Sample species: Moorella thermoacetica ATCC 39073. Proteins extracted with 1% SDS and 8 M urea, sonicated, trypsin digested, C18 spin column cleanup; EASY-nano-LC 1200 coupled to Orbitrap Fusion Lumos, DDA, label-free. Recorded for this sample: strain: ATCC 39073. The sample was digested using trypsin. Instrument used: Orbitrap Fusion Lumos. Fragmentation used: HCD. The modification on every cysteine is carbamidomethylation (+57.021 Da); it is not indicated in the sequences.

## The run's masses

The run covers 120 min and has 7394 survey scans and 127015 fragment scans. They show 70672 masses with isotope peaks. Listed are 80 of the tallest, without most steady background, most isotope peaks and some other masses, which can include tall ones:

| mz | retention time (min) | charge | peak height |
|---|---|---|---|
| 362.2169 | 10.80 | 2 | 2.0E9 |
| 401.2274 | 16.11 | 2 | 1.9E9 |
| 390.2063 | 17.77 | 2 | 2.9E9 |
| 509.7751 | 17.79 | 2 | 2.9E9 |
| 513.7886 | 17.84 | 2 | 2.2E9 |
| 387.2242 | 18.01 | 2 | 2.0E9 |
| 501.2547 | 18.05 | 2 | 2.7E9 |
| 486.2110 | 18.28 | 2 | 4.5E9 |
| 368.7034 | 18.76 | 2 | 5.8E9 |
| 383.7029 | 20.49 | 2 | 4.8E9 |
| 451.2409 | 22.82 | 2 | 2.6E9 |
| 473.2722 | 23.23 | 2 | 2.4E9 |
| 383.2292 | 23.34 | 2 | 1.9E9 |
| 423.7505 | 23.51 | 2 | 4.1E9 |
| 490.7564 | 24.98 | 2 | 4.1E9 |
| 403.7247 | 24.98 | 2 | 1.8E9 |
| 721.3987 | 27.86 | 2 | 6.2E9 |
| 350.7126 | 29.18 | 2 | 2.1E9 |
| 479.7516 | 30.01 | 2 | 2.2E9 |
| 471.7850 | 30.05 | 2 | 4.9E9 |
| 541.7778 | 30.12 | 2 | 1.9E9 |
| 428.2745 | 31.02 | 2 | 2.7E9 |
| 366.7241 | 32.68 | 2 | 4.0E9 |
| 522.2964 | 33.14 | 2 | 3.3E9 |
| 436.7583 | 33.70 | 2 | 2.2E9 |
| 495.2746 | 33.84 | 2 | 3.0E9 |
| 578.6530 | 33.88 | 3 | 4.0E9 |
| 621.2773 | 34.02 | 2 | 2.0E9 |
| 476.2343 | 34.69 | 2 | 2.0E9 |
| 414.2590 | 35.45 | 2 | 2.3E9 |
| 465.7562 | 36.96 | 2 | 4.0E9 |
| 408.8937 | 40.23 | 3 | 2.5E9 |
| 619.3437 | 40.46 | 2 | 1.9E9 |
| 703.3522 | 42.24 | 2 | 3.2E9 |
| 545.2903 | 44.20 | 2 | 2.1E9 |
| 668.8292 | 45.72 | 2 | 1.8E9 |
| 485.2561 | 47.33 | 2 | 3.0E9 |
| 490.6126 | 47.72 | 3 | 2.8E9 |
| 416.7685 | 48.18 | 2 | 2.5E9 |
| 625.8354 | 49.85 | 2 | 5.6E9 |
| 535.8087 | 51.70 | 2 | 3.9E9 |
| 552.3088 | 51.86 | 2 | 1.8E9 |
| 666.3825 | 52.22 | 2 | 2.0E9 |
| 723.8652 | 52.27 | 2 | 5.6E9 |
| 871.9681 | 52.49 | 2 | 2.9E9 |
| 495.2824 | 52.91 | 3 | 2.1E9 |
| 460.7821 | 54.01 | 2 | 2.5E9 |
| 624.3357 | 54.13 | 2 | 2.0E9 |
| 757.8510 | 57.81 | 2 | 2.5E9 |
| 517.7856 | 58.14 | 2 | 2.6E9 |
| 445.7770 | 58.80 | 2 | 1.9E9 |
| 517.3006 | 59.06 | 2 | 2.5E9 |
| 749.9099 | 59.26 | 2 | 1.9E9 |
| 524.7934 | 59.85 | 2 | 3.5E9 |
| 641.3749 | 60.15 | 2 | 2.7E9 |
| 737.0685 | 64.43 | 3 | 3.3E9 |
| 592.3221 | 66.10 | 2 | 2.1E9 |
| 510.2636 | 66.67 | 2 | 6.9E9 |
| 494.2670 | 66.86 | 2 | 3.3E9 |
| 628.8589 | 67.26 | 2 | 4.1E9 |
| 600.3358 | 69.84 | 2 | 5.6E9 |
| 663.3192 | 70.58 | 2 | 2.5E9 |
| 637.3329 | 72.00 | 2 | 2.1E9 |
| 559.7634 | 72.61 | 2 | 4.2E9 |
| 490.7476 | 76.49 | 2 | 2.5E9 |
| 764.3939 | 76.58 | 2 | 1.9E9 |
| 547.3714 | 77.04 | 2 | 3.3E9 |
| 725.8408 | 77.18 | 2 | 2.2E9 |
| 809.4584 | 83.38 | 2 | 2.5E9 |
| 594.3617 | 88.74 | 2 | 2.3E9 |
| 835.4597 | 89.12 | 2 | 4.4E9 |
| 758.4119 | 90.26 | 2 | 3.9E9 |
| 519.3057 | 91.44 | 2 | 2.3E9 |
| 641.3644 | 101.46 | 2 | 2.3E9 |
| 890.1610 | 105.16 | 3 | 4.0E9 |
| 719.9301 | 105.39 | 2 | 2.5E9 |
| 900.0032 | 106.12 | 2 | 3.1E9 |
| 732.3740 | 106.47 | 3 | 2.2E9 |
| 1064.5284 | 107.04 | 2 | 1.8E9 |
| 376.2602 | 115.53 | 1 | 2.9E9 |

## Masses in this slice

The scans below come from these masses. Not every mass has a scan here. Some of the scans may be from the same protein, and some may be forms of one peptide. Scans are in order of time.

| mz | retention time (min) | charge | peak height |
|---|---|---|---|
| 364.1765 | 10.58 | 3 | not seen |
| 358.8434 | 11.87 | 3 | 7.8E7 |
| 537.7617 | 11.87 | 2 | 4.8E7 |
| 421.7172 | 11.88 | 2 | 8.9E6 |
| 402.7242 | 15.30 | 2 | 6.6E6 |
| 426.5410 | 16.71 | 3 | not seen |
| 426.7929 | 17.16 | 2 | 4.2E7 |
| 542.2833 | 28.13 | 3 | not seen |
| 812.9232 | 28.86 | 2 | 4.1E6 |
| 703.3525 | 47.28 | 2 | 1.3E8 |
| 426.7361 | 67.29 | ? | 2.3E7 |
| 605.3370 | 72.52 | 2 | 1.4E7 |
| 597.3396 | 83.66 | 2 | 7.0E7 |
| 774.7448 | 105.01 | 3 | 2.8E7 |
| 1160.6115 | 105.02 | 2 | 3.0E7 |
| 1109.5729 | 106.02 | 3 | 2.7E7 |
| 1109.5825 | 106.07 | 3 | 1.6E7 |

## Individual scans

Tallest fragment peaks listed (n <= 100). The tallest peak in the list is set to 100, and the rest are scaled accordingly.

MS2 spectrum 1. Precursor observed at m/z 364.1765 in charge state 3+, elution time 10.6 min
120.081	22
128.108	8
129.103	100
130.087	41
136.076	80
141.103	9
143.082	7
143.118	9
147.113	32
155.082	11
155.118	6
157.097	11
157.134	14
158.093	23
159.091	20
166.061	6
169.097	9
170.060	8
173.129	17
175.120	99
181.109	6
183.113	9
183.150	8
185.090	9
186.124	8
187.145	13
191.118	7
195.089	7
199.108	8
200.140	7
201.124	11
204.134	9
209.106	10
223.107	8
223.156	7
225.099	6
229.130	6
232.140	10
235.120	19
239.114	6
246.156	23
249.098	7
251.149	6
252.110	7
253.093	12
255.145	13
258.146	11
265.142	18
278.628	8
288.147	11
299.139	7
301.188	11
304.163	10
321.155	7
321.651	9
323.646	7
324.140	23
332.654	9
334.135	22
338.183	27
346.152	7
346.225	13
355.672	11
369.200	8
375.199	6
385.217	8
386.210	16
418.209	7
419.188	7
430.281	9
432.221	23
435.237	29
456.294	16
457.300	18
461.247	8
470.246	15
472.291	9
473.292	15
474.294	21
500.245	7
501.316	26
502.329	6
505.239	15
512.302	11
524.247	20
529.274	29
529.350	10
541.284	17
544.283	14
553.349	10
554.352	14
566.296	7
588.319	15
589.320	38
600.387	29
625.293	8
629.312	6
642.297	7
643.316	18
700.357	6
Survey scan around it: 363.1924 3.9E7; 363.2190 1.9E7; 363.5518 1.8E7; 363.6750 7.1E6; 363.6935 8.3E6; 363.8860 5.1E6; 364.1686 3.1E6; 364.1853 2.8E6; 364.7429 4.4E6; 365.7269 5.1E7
ID: TM[Oxidation]AAAGHPYR [fairly confident, 95%]
Peak assignments:
m/z 136.08: imm. Y
m/z 158.09: y1-NH3
m/z 175.12: y1
m/z 321.16: y2-NH3
m/z 338.18: y2
m/z 418.21: y3-NH3
m/z 435.24: y3
m/z 629.31: y5
m/z 700.36: y6

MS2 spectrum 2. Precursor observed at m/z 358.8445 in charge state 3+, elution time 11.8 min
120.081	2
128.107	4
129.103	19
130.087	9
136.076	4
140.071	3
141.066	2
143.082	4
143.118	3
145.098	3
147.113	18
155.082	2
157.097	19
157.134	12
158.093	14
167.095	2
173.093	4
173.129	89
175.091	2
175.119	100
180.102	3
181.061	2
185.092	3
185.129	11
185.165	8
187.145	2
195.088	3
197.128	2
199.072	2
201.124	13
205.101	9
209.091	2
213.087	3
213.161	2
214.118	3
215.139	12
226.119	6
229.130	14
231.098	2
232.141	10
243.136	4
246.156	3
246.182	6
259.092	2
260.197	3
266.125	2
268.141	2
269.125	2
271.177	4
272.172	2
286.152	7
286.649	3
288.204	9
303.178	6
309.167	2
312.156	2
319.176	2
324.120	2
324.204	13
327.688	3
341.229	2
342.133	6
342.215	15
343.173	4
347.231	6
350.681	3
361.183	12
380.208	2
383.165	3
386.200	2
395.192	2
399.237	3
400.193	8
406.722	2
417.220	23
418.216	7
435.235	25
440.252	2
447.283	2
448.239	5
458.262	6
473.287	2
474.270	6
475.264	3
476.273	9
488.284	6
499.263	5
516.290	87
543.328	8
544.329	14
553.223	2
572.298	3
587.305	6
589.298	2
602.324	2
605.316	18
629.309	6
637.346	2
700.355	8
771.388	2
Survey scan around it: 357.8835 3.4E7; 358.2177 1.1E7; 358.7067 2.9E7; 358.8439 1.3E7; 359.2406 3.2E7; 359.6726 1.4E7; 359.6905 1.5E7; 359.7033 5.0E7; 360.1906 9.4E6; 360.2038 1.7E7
Compared with scan 1, this peptide measures about 16.00 Da lighter. The peaks in common include that scan's y1, y3, y5 and y6.
ID: TMAAAGHPYR [confident, 98%]
Peak assignments:
m/z 136.08: imm. Y
m/z 158.09: y1-NH3
m/z 175.12: y1
m/z 205.10: a2
m/z 214.12: internal AAA
m/z 266.13: internal AGH
m/z 286.65: y4^2
m/z 350.68: y6^2
m/z 386.20: y7^2
m/z 418.22: y3-NH3
m/z 435.24: y3
m/z 572.30: y4
m/z 629.31: y5
m/z 700.36: y6
m/z 771.39: y7

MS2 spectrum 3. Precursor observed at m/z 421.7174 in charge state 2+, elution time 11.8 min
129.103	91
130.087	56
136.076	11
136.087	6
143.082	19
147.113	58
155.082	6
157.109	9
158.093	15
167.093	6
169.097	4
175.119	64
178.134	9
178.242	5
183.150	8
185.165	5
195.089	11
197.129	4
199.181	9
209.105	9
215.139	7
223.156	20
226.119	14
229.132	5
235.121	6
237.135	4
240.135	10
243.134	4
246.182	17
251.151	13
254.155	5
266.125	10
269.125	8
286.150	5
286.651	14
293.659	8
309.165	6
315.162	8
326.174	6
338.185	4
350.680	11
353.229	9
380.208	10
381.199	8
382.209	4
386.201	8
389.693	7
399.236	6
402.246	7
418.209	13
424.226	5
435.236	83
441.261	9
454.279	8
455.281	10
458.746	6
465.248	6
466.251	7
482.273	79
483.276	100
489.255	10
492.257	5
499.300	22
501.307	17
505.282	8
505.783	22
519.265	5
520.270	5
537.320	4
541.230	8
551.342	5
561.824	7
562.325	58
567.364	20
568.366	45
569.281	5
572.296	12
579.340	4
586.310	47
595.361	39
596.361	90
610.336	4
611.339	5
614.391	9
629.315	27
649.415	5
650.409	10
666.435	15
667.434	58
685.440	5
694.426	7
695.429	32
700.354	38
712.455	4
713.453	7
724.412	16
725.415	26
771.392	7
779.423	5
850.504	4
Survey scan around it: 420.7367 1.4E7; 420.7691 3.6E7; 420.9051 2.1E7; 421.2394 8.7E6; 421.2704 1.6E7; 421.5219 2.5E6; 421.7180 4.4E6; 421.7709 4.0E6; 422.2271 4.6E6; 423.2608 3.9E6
Compared with scan 2, the neutral mass is about 232.09 Da lighter. The two peak together, so the shorter may have broken off the longer in the ion source. Shared peaks include scan 2's y3, y4, y4^2, y5, y6, y6^2, y7 and y7^2.
ID: AAAGHPYR [confident, 99%]
Peak assignments:
m/z 136.08: imm. Y
m/z 143.08: b2
m/z 157.11: y1-H2O
m/z 158.09: y1-NH3
m/z 175.12: y1
m/z 286.65: y4^2
m/z 315.16: y5^2
m/z 338.19: y2
m/z 350.68: y6^2
m/z 386.20: y7^2
m/z 418.21: y3-NH3
m/z 435.24: y3
m/z 572.30: y4
m/z 629.32: y5
m/z 700.35: y6
m/z 771.39: y7

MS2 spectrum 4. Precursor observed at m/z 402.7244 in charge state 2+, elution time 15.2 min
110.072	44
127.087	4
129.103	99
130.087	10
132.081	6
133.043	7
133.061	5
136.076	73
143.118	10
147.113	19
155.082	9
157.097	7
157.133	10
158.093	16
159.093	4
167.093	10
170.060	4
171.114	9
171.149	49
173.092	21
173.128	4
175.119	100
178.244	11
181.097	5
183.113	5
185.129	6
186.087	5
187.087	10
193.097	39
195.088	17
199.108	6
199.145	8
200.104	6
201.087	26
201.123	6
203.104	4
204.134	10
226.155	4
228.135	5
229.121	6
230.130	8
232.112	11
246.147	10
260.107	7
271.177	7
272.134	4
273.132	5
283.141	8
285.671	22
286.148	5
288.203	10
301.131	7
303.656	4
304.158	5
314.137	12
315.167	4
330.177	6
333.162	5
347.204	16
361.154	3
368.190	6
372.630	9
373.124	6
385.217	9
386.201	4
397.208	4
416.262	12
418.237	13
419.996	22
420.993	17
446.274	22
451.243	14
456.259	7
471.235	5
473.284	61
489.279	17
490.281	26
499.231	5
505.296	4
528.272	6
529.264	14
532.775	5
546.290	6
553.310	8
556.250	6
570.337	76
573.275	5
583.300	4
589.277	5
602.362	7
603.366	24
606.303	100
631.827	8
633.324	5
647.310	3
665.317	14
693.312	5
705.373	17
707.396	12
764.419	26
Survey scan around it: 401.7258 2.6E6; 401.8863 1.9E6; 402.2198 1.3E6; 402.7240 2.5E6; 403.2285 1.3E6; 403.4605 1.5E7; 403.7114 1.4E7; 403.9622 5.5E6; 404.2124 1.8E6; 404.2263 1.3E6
ID: VVCVTAR [leaning, 80%]; or anything else [doubtful, 20%]
Peak assignments:
m/z 133.04: imm. C(cam)
m/z 158.09: y1-NH3
m/z 171.15: a2
m/z 175.12: y1
m/z 199.15: b2
m/z 303.66: y5^2
m/z 330.18: y3-NH3
m/z 347.20: y3
m/z 361.15: internal CVT
m/z 446.27: y4
m/z 589.28: y5-NH3
m/z 606.30: y5
m/z 705.37: y6
Probably co-isolated: GYKPTYHGHPGQLR (4+), giving y2 288.20, y3 416.26, y4 473.28, y5 570.34, y6 707.40, y7 764.42

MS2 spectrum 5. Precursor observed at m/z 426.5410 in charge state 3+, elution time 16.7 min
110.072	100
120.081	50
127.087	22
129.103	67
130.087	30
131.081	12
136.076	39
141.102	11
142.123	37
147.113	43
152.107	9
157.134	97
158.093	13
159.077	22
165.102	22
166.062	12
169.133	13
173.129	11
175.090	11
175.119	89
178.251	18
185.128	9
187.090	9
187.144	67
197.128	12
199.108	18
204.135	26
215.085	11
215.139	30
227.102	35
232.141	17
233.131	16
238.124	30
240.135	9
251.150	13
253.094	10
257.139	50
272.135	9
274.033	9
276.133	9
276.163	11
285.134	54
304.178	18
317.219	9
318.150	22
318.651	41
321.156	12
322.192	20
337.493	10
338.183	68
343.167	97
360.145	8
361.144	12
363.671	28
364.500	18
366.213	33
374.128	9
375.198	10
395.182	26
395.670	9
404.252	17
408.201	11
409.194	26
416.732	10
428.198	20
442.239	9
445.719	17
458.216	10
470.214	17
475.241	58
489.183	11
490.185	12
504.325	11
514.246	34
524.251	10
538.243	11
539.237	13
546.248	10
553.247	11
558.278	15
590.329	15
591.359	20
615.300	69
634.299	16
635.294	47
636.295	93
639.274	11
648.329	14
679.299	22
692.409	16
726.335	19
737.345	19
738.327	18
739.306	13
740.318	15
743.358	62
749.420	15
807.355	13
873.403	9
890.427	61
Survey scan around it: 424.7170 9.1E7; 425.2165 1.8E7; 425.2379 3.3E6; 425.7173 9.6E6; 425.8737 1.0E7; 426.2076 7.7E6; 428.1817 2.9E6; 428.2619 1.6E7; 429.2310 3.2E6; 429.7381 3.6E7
ID: AIHFQGM[Oxidation]HYR selected as M+2 [confident, 99%]
Peak assignments:
m/z 110.07: imm. H
m/z 120.08: imm. F
m/z 136.08: imm. Y
m/z 157.13: a2
m/z 158.09: y1-NH3
m/z 175.12: y1
m/z 185.13: b2
m/z 238.12: y3^2
m/z 304.18: b3-H2O
m/z 321.16: y2-NH3
m/z 322.19: b3
m/z 338.18: y2
m/z 364.50: y8^3
m/z 395.67: y6-NH3^2
m/z 458.22: y3-NH3
m/z 470.21: internal HFQG
m/z 475.24: y3
m/z 514.25: y8-CH4SO^2
m/z 546.25: y8^2
m/z 558.28: y4-CH4SO
m/z 615.30: y5-CH4SO
m/z 679.30: y5
m/z 743.36: y6-CH4SO
m/z 807.36: y6
m/z 890.43: y7-CH4SO

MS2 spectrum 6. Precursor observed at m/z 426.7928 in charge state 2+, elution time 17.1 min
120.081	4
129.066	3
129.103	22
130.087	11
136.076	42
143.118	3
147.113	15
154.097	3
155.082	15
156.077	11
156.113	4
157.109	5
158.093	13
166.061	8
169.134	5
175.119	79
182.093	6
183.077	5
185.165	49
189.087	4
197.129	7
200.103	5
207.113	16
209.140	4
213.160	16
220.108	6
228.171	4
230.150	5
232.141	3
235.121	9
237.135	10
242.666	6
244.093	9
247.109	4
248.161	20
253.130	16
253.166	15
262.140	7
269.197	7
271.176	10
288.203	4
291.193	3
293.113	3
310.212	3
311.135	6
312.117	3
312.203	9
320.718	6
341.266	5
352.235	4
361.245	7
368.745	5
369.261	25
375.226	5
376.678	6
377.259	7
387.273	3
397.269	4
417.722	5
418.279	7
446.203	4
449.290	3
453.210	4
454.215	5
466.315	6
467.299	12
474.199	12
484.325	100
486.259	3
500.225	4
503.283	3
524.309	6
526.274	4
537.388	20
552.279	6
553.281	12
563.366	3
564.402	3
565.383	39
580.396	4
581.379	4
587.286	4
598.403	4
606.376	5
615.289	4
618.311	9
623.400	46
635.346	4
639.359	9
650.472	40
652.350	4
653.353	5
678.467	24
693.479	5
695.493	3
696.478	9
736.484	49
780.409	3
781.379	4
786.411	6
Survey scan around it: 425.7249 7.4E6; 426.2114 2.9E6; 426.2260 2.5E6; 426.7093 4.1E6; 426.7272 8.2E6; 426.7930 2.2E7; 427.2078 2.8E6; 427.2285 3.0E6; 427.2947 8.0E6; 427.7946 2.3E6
ID: VLRPVIR [confident, 99%]
Peak assignments:
m/z 157.11: y1-H2O
m/z 158.09: y1-NH3
m/z 169.13: internal PV-CO
m/z 175.12: y1
m/z 185.17: a2
m/z 197.13: internal PV
m/z 213.16: b2
m/z 242.67: y4^2
m/z 271.18: y2-NH3
m/z 288.20: y2
m/z 310.21: internal PVI
m/z 312.20: y5-NH3^2
m/z 320.72: y5^2
m/z 341.27: a3
m/z 352.24: b3-NH3
m/z 368.75: y6-NH3^2
m/z 369.26: b3
m/z 377.26: y6^2
m/z 387.27: y3
m/z 418.28: precursor-NH3^2
m/z 449.29: b4-NH3
m/z 466.32: b4
m/z 467.30: y4-NH3
m/z 484.33: y4
m/z 537.39: a5
m/z 565.38: b5
m/z 623.40: y5-NH3
m/z 650.47: a6
m/z 678.47: b6
m/z 736.48: y6-NH3

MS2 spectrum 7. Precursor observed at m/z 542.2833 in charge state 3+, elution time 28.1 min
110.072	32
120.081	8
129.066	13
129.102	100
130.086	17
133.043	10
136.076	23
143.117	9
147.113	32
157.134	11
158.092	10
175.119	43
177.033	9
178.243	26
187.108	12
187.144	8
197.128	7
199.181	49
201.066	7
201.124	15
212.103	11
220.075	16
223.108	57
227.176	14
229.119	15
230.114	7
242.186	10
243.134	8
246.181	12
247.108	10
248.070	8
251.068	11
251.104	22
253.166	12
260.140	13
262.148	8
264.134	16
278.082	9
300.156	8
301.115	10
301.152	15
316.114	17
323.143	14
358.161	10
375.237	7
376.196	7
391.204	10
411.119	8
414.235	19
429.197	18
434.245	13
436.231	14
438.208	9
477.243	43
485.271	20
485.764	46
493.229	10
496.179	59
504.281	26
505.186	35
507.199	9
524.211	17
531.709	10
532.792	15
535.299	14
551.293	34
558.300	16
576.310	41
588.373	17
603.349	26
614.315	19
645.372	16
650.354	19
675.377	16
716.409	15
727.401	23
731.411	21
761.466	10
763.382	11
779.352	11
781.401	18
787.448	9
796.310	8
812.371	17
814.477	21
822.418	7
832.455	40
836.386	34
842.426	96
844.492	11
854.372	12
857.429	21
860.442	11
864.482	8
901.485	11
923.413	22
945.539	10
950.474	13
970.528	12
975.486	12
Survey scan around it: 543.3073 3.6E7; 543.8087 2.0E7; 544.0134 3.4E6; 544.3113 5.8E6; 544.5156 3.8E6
ID: HAGTALVDGQVVTSGGR [confident, 99%]
Peak assignments:
m/z 110.07: imm. H
m/z 158.09: y1-NH3
m/z 175.12: y1
m/z 376.20: y4
m/z 438.21: b5
m/z 477.24: y5
m/z 551.29: b6
m/z 558.30: y6-H2O
m/z 576.31: y6
m/z 650.35: b7
m/z 675.38: y7
m/z 822.42: b9
m/z 860.44: y9
m/z 950.47: b10
m/z 975.49: y10

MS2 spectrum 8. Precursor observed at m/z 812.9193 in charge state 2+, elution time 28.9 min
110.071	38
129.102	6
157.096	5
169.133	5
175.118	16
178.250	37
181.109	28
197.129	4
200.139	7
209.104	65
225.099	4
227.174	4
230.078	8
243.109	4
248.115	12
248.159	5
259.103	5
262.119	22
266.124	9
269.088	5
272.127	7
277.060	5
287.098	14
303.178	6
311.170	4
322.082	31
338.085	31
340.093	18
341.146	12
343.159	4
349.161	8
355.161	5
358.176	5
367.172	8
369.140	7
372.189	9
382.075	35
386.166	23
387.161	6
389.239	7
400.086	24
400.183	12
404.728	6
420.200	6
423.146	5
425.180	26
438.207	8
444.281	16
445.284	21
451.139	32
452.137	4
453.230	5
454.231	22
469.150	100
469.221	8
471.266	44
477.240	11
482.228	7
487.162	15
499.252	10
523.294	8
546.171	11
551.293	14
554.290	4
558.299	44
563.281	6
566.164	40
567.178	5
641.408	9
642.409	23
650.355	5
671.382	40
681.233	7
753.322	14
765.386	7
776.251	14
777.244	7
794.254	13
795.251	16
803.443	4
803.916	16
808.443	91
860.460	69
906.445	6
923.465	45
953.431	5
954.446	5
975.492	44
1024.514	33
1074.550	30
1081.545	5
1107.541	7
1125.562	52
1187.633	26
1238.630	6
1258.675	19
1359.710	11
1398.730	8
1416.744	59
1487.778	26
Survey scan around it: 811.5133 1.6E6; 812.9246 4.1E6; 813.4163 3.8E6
Same neutral mass as scan 7, at another charge. Recurring here: scan 7's b5, b6, b7, y1, y5, y9 and y10.
ID: HAGTALVDGQVVTSGGR [fairly confident, 90%]
Peak assignments:
m/z 110.07: imm. H
m/z 175.12: y1
m/z 181.11: a2
m/z 209.10: b2
m/z 248.12: b3-H2O
m/z 266.12: b3
m/z 349.16: b4-H2O
m/z 367.17: b4
m/z 400.18: internal VDGQ
m/z 420.20: b5-H2O
m/z 438.21: b5
m/z 477.24: y5
m/z 523.29: a6
m/z 551.29: b6
m/z 558.30: y6-H2O
m/z 650.36: b7
m/z 765.39: b8
m/z 803.44: y8
m/z 803.92: precursor-H2O^2
m/z 860.46: y9
m/z 975.49: y10
m/z 1074.55: y11
m/z 1187.63: y12
m/z 1258.68: y13
m/z 1359.71: y14
m/z 1398.73: y15-H2O
m/z 1416.74: y15
m/z 1487.78: y16

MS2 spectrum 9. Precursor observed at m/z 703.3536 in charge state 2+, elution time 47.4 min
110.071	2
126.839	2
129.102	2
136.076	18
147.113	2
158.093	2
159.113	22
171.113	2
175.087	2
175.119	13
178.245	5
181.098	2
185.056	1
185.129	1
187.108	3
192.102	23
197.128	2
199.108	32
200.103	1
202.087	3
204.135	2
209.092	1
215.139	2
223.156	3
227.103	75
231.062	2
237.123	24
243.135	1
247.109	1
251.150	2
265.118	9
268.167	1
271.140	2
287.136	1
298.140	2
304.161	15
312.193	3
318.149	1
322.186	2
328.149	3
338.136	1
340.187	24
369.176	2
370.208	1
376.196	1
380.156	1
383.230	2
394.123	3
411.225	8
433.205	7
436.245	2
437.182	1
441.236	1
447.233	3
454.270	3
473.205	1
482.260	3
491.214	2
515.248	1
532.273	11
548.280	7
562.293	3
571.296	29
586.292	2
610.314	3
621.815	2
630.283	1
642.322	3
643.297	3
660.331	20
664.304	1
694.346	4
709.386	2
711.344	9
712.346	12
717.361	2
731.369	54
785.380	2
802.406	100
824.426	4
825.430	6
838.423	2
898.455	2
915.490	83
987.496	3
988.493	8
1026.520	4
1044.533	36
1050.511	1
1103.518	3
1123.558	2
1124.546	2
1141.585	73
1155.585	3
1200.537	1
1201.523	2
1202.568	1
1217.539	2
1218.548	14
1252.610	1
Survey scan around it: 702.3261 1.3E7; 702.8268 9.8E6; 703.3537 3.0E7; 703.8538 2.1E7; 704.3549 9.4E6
ID: YTPEIAAQVEER [confident, 99%]
Peak assignments:
m/z 136.08: imm. Y
m/z 158.09: y1-NH3
m/z 171.11: internal TP-CO
m/z 175.12: y1
m/z 181.10: internal TP-H2O
m/z 185.13: internal IA
m/z 199.11: internal TP
m/z 200.10: internal AQ
m/z 209.09: internal PE-H2O
m/z 215.14: internal EI-CO
m/z 227.10: internal PE
m/z 237.12: a2
m/z 243.14: internal EI
m/z 247.11: b2-H2O
m/z 265.12: b2
m/z 271.14: internal AAQ
m/z 287.14: y2-NH3
m/z 304.16: y2
m/z 328.15: internal TPE
m/z 340.19: internal PEI
m/z 370.21: internal AAQV
m/z 411.23: internal PEIA
m/z 433.21: y3
m/z 441.24: internal TPEI
m/z 473.21: b4-H2O
m/z 482.26: internal PEIAA
m/z 491.21: b4
m/z 515.25: y4-NH3
m/z 532.27: y4
m/z 562.29: y10-H2O^2
m/z 571.30: y10^2
m/z 586.29: b5-H2O
m/z 621.82: y11^2
m/z 642.32: y5-H2O
m/z 660.33: y5
m/z 694.35: precursor-H2O^2
m/z 731.37: y6
m/z 785.38: y7-NH3
m/z 802.41: y7
m/z 898.46: y8-NH3
m/z 915.49: y8
m/z 1026.52: y9-H2O
m/z 1044.53: y9
m/z 1141.59: y10

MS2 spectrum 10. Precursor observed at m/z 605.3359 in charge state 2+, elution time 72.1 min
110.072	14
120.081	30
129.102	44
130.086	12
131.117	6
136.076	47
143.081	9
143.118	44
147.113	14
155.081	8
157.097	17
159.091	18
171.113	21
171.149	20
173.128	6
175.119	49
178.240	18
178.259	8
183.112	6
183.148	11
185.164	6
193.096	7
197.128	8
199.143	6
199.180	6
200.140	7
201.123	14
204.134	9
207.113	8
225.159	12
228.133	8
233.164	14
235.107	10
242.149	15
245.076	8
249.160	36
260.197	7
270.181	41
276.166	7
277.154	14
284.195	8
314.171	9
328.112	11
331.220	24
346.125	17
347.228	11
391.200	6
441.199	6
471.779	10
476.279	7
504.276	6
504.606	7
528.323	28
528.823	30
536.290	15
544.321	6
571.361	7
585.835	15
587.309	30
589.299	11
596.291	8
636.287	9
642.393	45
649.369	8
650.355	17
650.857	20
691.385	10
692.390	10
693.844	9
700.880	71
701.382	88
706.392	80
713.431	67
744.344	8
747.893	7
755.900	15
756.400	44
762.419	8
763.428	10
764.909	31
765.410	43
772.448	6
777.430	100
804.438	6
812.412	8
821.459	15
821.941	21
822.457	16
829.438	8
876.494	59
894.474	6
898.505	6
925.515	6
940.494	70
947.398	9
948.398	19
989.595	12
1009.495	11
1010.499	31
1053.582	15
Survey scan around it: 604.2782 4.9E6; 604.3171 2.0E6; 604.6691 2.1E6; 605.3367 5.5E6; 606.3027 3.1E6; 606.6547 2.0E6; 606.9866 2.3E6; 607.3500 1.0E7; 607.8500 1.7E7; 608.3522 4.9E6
ID: GVLYAGLM[Oxidation]LTR [confident, 99%]
Peak assignments:
m/z 129.10: a2
m/z 136.08: imm. Y
m/z 157.10: b2
m/z 175.12: y1
m/z 242.15: internal AGL
m/z 270.18: b3
m/z 276.17: y2
m/z 536.29: y4
m/z 642.39: y6-CH4SO
m/z 649.37: y5
m/z 706.39: y6
m/z 713.43: y7-CH4SO
m/z 777.43: y7
m/z 876.49: y8-CH4SO
m/z 940.49: y8
m/z 1053.58: y9

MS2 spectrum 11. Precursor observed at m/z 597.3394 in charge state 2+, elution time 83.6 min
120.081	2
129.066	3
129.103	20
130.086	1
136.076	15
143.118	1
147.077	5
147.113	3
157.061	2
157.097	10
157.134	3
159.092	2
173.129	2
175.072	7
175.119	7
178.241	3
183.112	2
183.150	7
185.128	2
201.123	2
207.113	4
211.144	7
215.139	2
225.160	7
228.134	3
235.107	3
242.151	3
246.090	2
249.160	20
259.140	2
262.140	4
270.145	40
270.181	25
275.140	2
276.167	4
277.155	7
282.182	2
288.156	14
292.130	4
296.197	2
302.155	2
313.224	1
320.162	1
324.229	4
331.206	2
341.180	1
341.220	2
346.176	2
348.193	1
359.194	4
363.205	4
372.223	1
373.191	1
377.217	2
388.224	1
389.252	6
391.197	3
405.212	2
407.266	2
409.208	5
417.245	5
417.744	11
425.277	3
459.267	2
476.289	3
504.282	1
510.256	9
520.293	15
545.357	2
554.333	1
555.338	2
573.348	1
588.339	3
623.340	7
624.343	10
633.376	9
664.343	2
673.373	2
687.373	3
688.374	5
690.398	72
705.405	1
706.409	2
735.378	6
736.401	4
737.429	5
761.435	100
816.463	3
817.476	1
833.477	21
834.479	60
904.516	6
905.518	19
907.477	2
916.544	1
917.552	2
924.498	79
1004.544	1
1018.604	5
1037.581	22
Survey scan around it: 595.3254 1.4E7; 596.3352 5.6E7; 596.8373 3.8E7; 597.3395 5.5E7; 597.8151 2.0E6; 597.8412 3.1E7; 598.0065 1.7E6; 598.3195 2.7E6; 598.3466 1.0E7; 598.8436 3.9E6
Relative to scan 10, this peptide measures about 15.99 Da lighter. Recurring here: scan 10's b2, b3, y1 and y2. Shifted by that mass: that scan's y4 to 520.29, y5 to 633.38, y6 to 690.40, y7 to 761.44, y8 to 924.50.
ID: GVLYAGLMLTR [confident, 99%]
Peak assignments:
m/z 129.07: internal AG
m/z 129.10: a2
m/z 136.08: imm. Y
m/z 157.10: b2
m/z 175.12: y1
m/z 207.11: internal YA-CO
m/z 215.14: internal LT
m/z 235.11: internal YA
m/z 242.15: internal AGL
m/z 249.16: internal LY-CO
m/z 259.14: y2-NH3
m/z 270.18: b3
m/z 276.17: y2
m/z 277.16: internal LY
m/z 292.13: internal YAG
m/z 302.16: internal GLM
m/z 348.19: internal LYA
m/z 372.22: y3-NH3
m/z 373.19: internal AGLM
m/z 389.25: y3
m/z 405.21: internal LYAG
m/z 459.27: internal LMLT
m/z 476.29: a5
m/z 504.28: b5
m/z 520.29: y4
m/z 588.34: precursor-H2O^2
m/z 633.38: y5
m/z 673.37: y6-NH3
m/z 690.40: y6
m/z 761.44: y7
m/z 907.48: y8-NH3
m/z 924.50: y8
m/z 1037.58: y9

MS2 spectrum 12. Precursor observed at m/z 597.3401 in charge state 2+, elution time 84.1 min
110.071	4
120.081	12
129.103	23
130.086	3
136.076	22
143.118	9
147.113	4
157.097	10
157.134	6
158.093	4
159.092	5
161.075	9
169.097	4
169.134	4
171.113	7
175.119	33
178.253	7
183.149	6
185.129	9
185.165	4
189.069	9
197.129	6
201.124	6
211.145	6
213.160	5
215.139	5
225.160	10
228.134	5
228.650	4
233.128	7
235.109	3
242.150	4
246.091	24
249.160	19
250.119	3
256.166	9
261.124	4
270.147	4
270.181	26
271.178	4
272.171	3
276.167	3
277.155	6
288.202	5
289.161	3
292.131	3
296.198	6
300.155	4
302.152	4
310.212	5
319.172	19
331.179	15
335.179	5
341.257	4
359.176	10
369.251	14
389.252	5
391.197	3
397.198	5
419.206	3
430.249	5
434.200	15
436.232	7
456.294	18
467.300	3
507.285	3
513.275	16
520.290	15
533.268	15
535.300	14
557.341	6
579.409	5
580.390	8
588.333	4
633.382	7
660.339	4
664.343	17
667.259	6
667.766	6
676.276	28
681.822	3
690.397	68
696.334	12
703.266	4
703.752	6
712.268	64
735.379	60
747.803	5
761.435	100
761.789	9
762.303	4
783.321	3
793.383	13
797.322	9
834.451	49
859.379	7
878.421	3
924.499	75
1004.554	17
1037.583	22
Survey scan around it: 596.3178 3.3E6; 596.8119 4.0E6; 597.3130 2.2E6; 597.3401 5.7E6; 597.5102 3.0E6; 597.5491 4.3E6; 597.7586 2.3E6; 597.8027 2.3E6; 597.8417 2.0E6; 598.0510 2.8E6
The same precursor as scan 11. The peaks in common include that scan's y2, y3, y4, y5, y6, y7, y8 and y9.
ID: GVLYAGLMLTR [confident, 99%]
Peak assignments:
m/z 129.10: a2
m/z 136.08: imm. Y
m/z 157.10: b2
m/z 158.09: y1-NH3
m/z 175.12: y1
m/z 242.15: internal AGL
m/z 270.18: b3
m/z 276.17: y2
m/z 292.13: internal YAG
m/z 302.15: internal GLM
m/z 389.25: y3
m/z 520.29: y4
m/z 588.33: precursor-H2O^2
m/z 633.38: y5
m/z 690.40: y6
m/z 761.44: y7
m/z 924.50: y8
m/z 1037.58: y9
Probably co-isolated: GMGLVAEVFNR (2+), giving b2 189.07, b3 246.09, y2 289.16, b4 359.18, y3 436.23, y4 535.30, y5 664.34, y6 735.38, y7 834.45, y9 1004.55

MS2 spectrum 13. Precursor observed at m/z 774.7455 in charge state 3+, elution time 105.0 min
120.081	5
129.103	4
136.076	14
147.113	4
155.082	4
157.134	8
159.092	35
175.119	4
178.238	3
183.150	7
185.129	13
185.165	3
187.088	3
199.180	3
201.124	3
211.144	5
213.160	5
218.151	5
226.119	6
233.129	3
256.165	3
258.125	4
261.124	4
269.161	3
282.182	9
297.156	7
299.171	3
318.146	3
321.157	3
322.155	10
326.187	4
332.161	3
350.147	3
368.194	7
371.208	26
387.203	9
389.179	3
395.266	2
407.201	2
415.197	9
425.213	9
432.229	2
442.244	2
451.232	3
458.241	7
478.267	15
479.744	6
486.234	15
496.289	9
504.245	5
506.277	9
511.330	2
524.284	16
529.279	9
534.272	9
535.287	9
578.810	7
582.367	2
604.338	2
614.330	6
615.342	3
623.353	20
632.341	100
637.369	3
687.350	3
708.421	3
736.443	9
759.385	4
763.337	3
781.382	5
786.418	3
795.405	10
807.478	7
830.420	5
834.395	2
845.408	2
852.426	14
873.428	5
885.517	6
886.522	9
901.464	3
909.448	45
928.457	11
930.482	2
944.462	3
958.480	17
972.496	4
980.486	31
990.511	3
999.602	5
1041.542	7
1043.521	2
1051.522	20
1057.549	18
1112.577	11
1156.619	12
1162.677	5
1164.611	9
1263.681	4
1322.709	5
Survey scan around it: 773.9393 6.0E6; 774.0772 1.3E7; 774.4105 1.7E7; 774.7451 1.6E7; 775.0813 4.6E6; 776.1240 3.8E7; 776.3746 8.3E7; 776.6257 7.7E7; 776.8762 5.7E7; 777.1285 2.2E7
ID: IAWYPGAAAGVVLAAGGYPGPYAK selected as M+2 [confident, 99%]
Peak assignments:
m/z 129.10: y1-H2O
m/z 136.08: imm. Y
m/z 147.11: y1
m/z 155.08: internal PG
m/z 157.13: a2
m/z 159.09: imm. W
m/z 185.13: b2
m/z 185.17: internal VL-CO
m/z 201.12: y2-NH3
m/z 213.16: internal VL
m/z 218.15: y2
m/z 226.12: internal PGA
m/z 233.13: internal YP-CO
m/z 256.17: internal GVV
m/z 258.13: internal AW
m/z 261.12: internal YP
m/z 297.16: internal PGAA
m/z 299.17: internal AAGV
m/z 318.15: internal YPG
m/z 332.16: internal PYA
m/z 368.19: internal PGAAA
m/z 371.21: b3
m/z 415.20: internal YPGP
m/z 425.21: internal PGAAAG
m/z 478.27: y4
m/z 486.23: internal PGPYA
m/z 506.28: a4
m/z 534.27: b4
m/z 535.29: y5
m/z 632.34: y6
m/z 759.39: b7
m/z 795.41: y7
m/z 830.42: b8
m/z 852.43: y8
m/z 901.46: b9
m/z 909.45: y9
m/z 930.48: a10
m/z 958.48: b10
m/z 980.49: y10
m/z 1051.52: y11
m/z 1057.55: b11
m/z 1156.62: b12
m/z 1164.61: y12
m/z 1263.68: y13

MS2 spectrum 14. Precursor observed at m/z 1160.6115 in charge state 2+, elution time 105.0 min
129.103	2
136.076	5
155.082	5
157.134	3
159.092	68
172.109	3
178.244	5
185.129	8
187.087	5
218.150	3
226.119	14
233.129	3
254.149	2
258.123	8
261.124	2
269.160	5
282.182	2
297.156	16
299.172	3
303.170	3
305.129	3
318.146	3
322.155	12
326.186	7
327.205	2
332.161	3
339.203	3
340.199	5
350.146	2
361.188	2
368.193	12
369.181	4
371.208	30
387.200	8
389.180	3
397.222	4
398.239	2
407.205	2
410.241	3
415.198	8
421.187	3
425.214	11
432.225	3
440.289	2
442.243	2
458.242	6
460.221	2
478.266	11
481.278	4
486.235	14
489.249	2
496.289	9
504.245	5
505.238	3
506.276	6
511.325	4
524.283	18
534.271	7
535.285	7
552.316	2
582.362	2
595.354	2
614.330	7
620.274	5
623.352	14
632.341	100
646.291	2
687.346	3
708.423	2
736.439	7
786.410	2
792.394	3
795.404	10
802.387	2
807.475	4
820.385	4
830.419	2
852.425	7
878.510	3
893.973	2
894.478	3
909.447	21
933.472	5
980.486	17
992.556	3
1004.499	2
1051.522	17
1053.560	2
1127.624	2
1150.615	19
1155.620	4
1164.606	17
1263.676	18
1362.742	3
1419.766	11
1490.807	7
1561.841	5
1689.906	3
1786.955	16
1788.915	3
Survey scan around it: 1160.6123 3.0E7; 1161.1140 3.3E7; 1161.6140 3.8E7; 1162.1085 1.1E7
ID: IAWYPGAAAGVVLAAGGYPGPYAK [confident, 99%]
Peak assignments:
m/z 129.10: y1-H2O
m/z 136.08: imm. Y
m/z 155.08: internal PG
m/z 157.13: a2
m/z 159.09: imm. W
m/z 185.13: b2
m/z 218.15: y2
m/z 226.12: internal PGA
m/z 233.13: internal YP-CO
m/z 258.12: internal AW
m/z 261.12: internal YP
m/z 297.16: internal PGAA
m/z 299.17: internal AAGV
m/z 318.15: internal YPG
m/z 327.21: internal AGVV
m/z 332.16: internal PYA
m/z 368.19: internal PGAAA
m/z 371.21: b3
m/z 389.18: internal YPGA
m/z 415.20: internal YPGP
m/z 421.19: internal AWY
m/z 425.21: internal PGAAAG
m/z 478.27: y4
m/z 486.24: internal PGPYA
m/z 506.28: a4
m/z 534.27: b4
m/z 535.29: y5
m/z 632.34: y6
m/z 795.40: y7
m/z 830.42: b8
m/z 852.43: y8
m/z 893.97: y20^2
m/z 894.48: y20^2 13C
m/z 909.45: y9
m/z 980.49: y10
m/z 1051.52: y11
m/z 1164.61: y12
m/z 1263.68: y13
m/z 1362.74: y14
m/z 1419.77: y15
m/z 1490.81: y16
m/z 1561.84: y17
m/z 1689.91: y19
m/z 1786.96: y20

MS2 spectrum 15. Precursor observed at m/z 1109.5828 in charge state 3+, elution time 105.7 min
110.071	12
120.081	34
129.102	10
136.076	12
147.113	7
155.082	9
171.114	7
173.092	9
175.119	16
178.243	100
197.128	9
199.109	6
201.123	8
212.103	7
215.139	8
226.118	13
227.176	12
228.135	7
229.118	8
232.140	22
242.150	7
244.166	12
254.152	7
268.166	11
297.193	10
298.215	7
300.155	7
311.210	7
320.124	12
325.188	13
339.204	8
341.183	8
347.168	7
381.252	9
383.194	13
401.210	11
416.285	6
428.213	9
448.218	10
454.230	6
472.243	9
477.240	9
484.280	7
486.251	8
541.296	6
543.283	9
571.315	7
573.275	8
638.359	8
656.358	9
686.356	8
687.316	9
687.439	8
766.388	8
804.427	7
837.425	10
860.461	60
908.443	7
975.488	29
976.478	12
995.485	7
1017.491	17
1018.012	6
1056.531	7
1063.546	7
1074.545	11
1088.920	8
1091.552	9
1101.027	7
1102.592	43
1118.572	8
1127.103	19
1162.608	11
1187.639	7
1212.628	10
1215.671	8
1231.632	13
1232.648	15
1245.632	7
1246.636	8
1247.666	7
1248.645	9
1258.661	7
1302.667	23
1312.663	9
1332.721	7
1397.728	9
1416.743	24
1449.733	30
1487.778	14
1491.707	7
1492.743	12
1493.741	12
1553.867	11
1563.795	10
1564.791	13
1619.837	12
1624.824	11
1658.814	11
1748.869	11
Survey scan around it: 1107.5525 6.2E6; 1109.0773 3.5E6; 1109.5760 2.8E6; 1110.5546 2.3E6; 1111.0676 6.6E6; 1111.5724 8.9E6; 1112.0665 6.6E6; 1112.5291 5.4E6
Relative to scan 7, this peptide measures about 1701.90 Da heavier. Recurring here: that scan's y1, y5, y9 and y10.
ID: GDFITGLEAVAPGVEVFHAGTALVDGQVVTSGGR [fairly confident, 90%]
Peak assignments:
m/z 110.07: imm. H
m/z 120.08: imm. F
m/z 175.12: y1
m/z 226.12: internal APG
m/z 232.14: y2
m/z 242.15: internal AVA
m/z 254.15: internal PGV
m/z 268.17: internal VAP
m/z 300.16: internal GLE
m/z 320.12: b3
m/z 325.19: internal VAPG
m/z 339.20: internal AVAP
m/z 383.19: internal PGVE
m/z 477.24: y5
m/z 573.28: b6-H2O
m/z 686.36: b7-H2O
m/z 860.46: y9
m/z 975.49: y10
m/z 1056.53: b11-H2O
m/z 1074.55: b11
m/z 1118.57: y23-NH3^2
m/z 1162.61: y24^2
m/z 1187.64: y12
m/z 1247.67: y26^2
m/z 1258.66: y13
m/z 1416.74: y15
m/z 1487.78: y16
m/z 1624.82: y17

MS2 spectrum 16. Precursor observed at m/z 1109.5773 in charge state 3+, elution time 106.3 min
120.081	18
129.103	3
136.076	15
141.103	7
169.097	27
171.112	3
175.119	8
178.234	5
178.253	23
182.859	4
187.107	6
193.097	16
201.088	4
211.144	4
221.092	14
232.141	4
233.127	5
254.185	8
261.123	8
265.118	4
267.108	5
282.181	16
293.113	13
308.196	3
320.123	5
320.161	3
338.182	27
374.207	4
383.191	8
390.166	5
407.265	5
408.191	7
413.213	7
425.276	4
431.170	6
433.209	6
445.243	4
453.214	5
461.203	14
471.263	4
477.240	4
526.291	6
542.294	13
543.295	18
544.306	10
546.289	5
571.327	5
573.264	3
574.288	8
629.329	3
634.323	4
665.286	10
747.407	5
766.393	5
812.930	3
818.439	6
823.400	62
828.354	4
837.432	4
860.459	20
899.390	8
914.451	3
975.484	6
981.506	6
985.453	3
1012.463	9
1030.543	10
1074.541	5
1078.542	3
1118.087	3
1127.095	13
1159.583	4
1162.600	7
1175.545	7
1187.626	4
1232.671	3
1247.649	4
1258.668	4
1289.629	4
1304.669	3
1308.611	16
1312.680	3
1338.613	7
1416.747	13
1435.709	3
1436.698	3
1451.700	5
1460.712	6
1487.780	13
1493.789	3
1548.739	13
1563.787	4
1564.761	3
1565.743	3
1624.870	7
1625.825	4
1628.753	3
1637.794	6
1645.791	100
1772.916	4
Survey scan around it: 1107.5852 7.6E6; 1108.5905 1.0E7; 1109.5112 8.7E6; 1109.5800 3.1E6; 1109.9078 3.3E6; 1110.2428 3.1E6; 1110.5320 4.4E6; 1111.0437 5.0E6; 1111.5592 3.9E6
The same precursor as scan 15. The peaks in common include scan 15's y9, y10, y12, y13, y15, y16, y24^2 and y26^2.
ID: GDFITGLEAVAPGVEVFHAGTALVDGQVVTSGGR [confident, 99%]
Peak assignments:
m/z 120.08: imm. F
m/z 175.12: y1
m/z 232.14: y2
m/z 320.12: b3
m/z 433.21: b4
m/z 477.24: y5
m/z 573.26: b6-H2O
m/z 812.93: y17^2
m/z 860.46: y9
m/z 975.48: y10
m/z 1074.54: b11
m/z 1078.54: y22^2
m/z 1118.09: b23-H2O^2
m/z 1127.10: b23^2
m/z 1162.60: y24^2
m/z 1187.63: y12
m/z 1247.65: y26^2
m/z 1258.67: y13
m/z 1416.75: y15
m/z 1487.78: y16
m/z 1624.87: y17

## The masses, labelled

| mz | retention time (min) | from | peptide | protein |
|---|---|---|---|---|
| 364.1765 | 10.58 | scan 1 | TM[Oxidation]AAAGHPYR | purD |
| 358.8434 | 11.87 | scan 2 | TMAAAGHPYR | purD |
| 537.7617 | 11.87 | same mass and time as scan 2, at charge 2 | TMAAAGHPYR | purD |
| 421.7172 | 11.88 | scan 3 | AAAGHPYR | purD |
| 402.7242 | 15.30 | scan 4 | VVCVTAR (uncertain) | purD, if the peptide is right |
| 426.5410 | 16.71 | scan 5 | AIHFQGM[Oxidation]HYR selected as M+2 | purD |
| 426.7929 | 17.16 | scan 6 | VLRPVIR | purD |
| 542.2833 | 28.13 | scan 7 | HAGTALVDGQVVTSGGR | purD |
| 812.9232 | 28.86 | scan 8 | HAGTALVDGQVVTSGGR | purD |
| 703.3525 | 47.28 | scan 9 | YTPEIAAQVEER | purD |
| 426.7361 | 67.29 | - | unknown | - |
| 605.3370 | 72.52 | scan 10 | GVLYAGLM[Oxidation]LTR | purD |
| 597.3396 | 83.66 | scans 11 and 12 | GVLYAGLMLTR | purD |
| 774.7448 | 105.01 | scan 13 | IAWYPGAAAGVVLAAGGYPGPYAK selected as M+2 | purD |
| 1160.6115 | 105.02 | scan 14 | IAWYPGAAAGVVLAAGGYPGPYAK | purD |
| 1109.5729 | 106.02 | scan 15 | GDFITGLEAVAPGVEVFHAGTALVDGQVVTSGGR | purD |
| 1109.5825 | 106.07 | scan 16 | GDFITGLEAVAPGVEVFHAGTALVDGQVVTSGGR | purD |

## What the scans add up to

- Scans 1, 2, 3, 5, 6, 7, 8, 9, 10, 11, 12, 13, 14, 15 and 16: 9 peptides of Phosphoribosylamine--glycine ligase (purD, Q2RGV0). These scans cover residues 236-275, 320-377 and 401-410 of its 421 residues. Scan 4 may belong here too.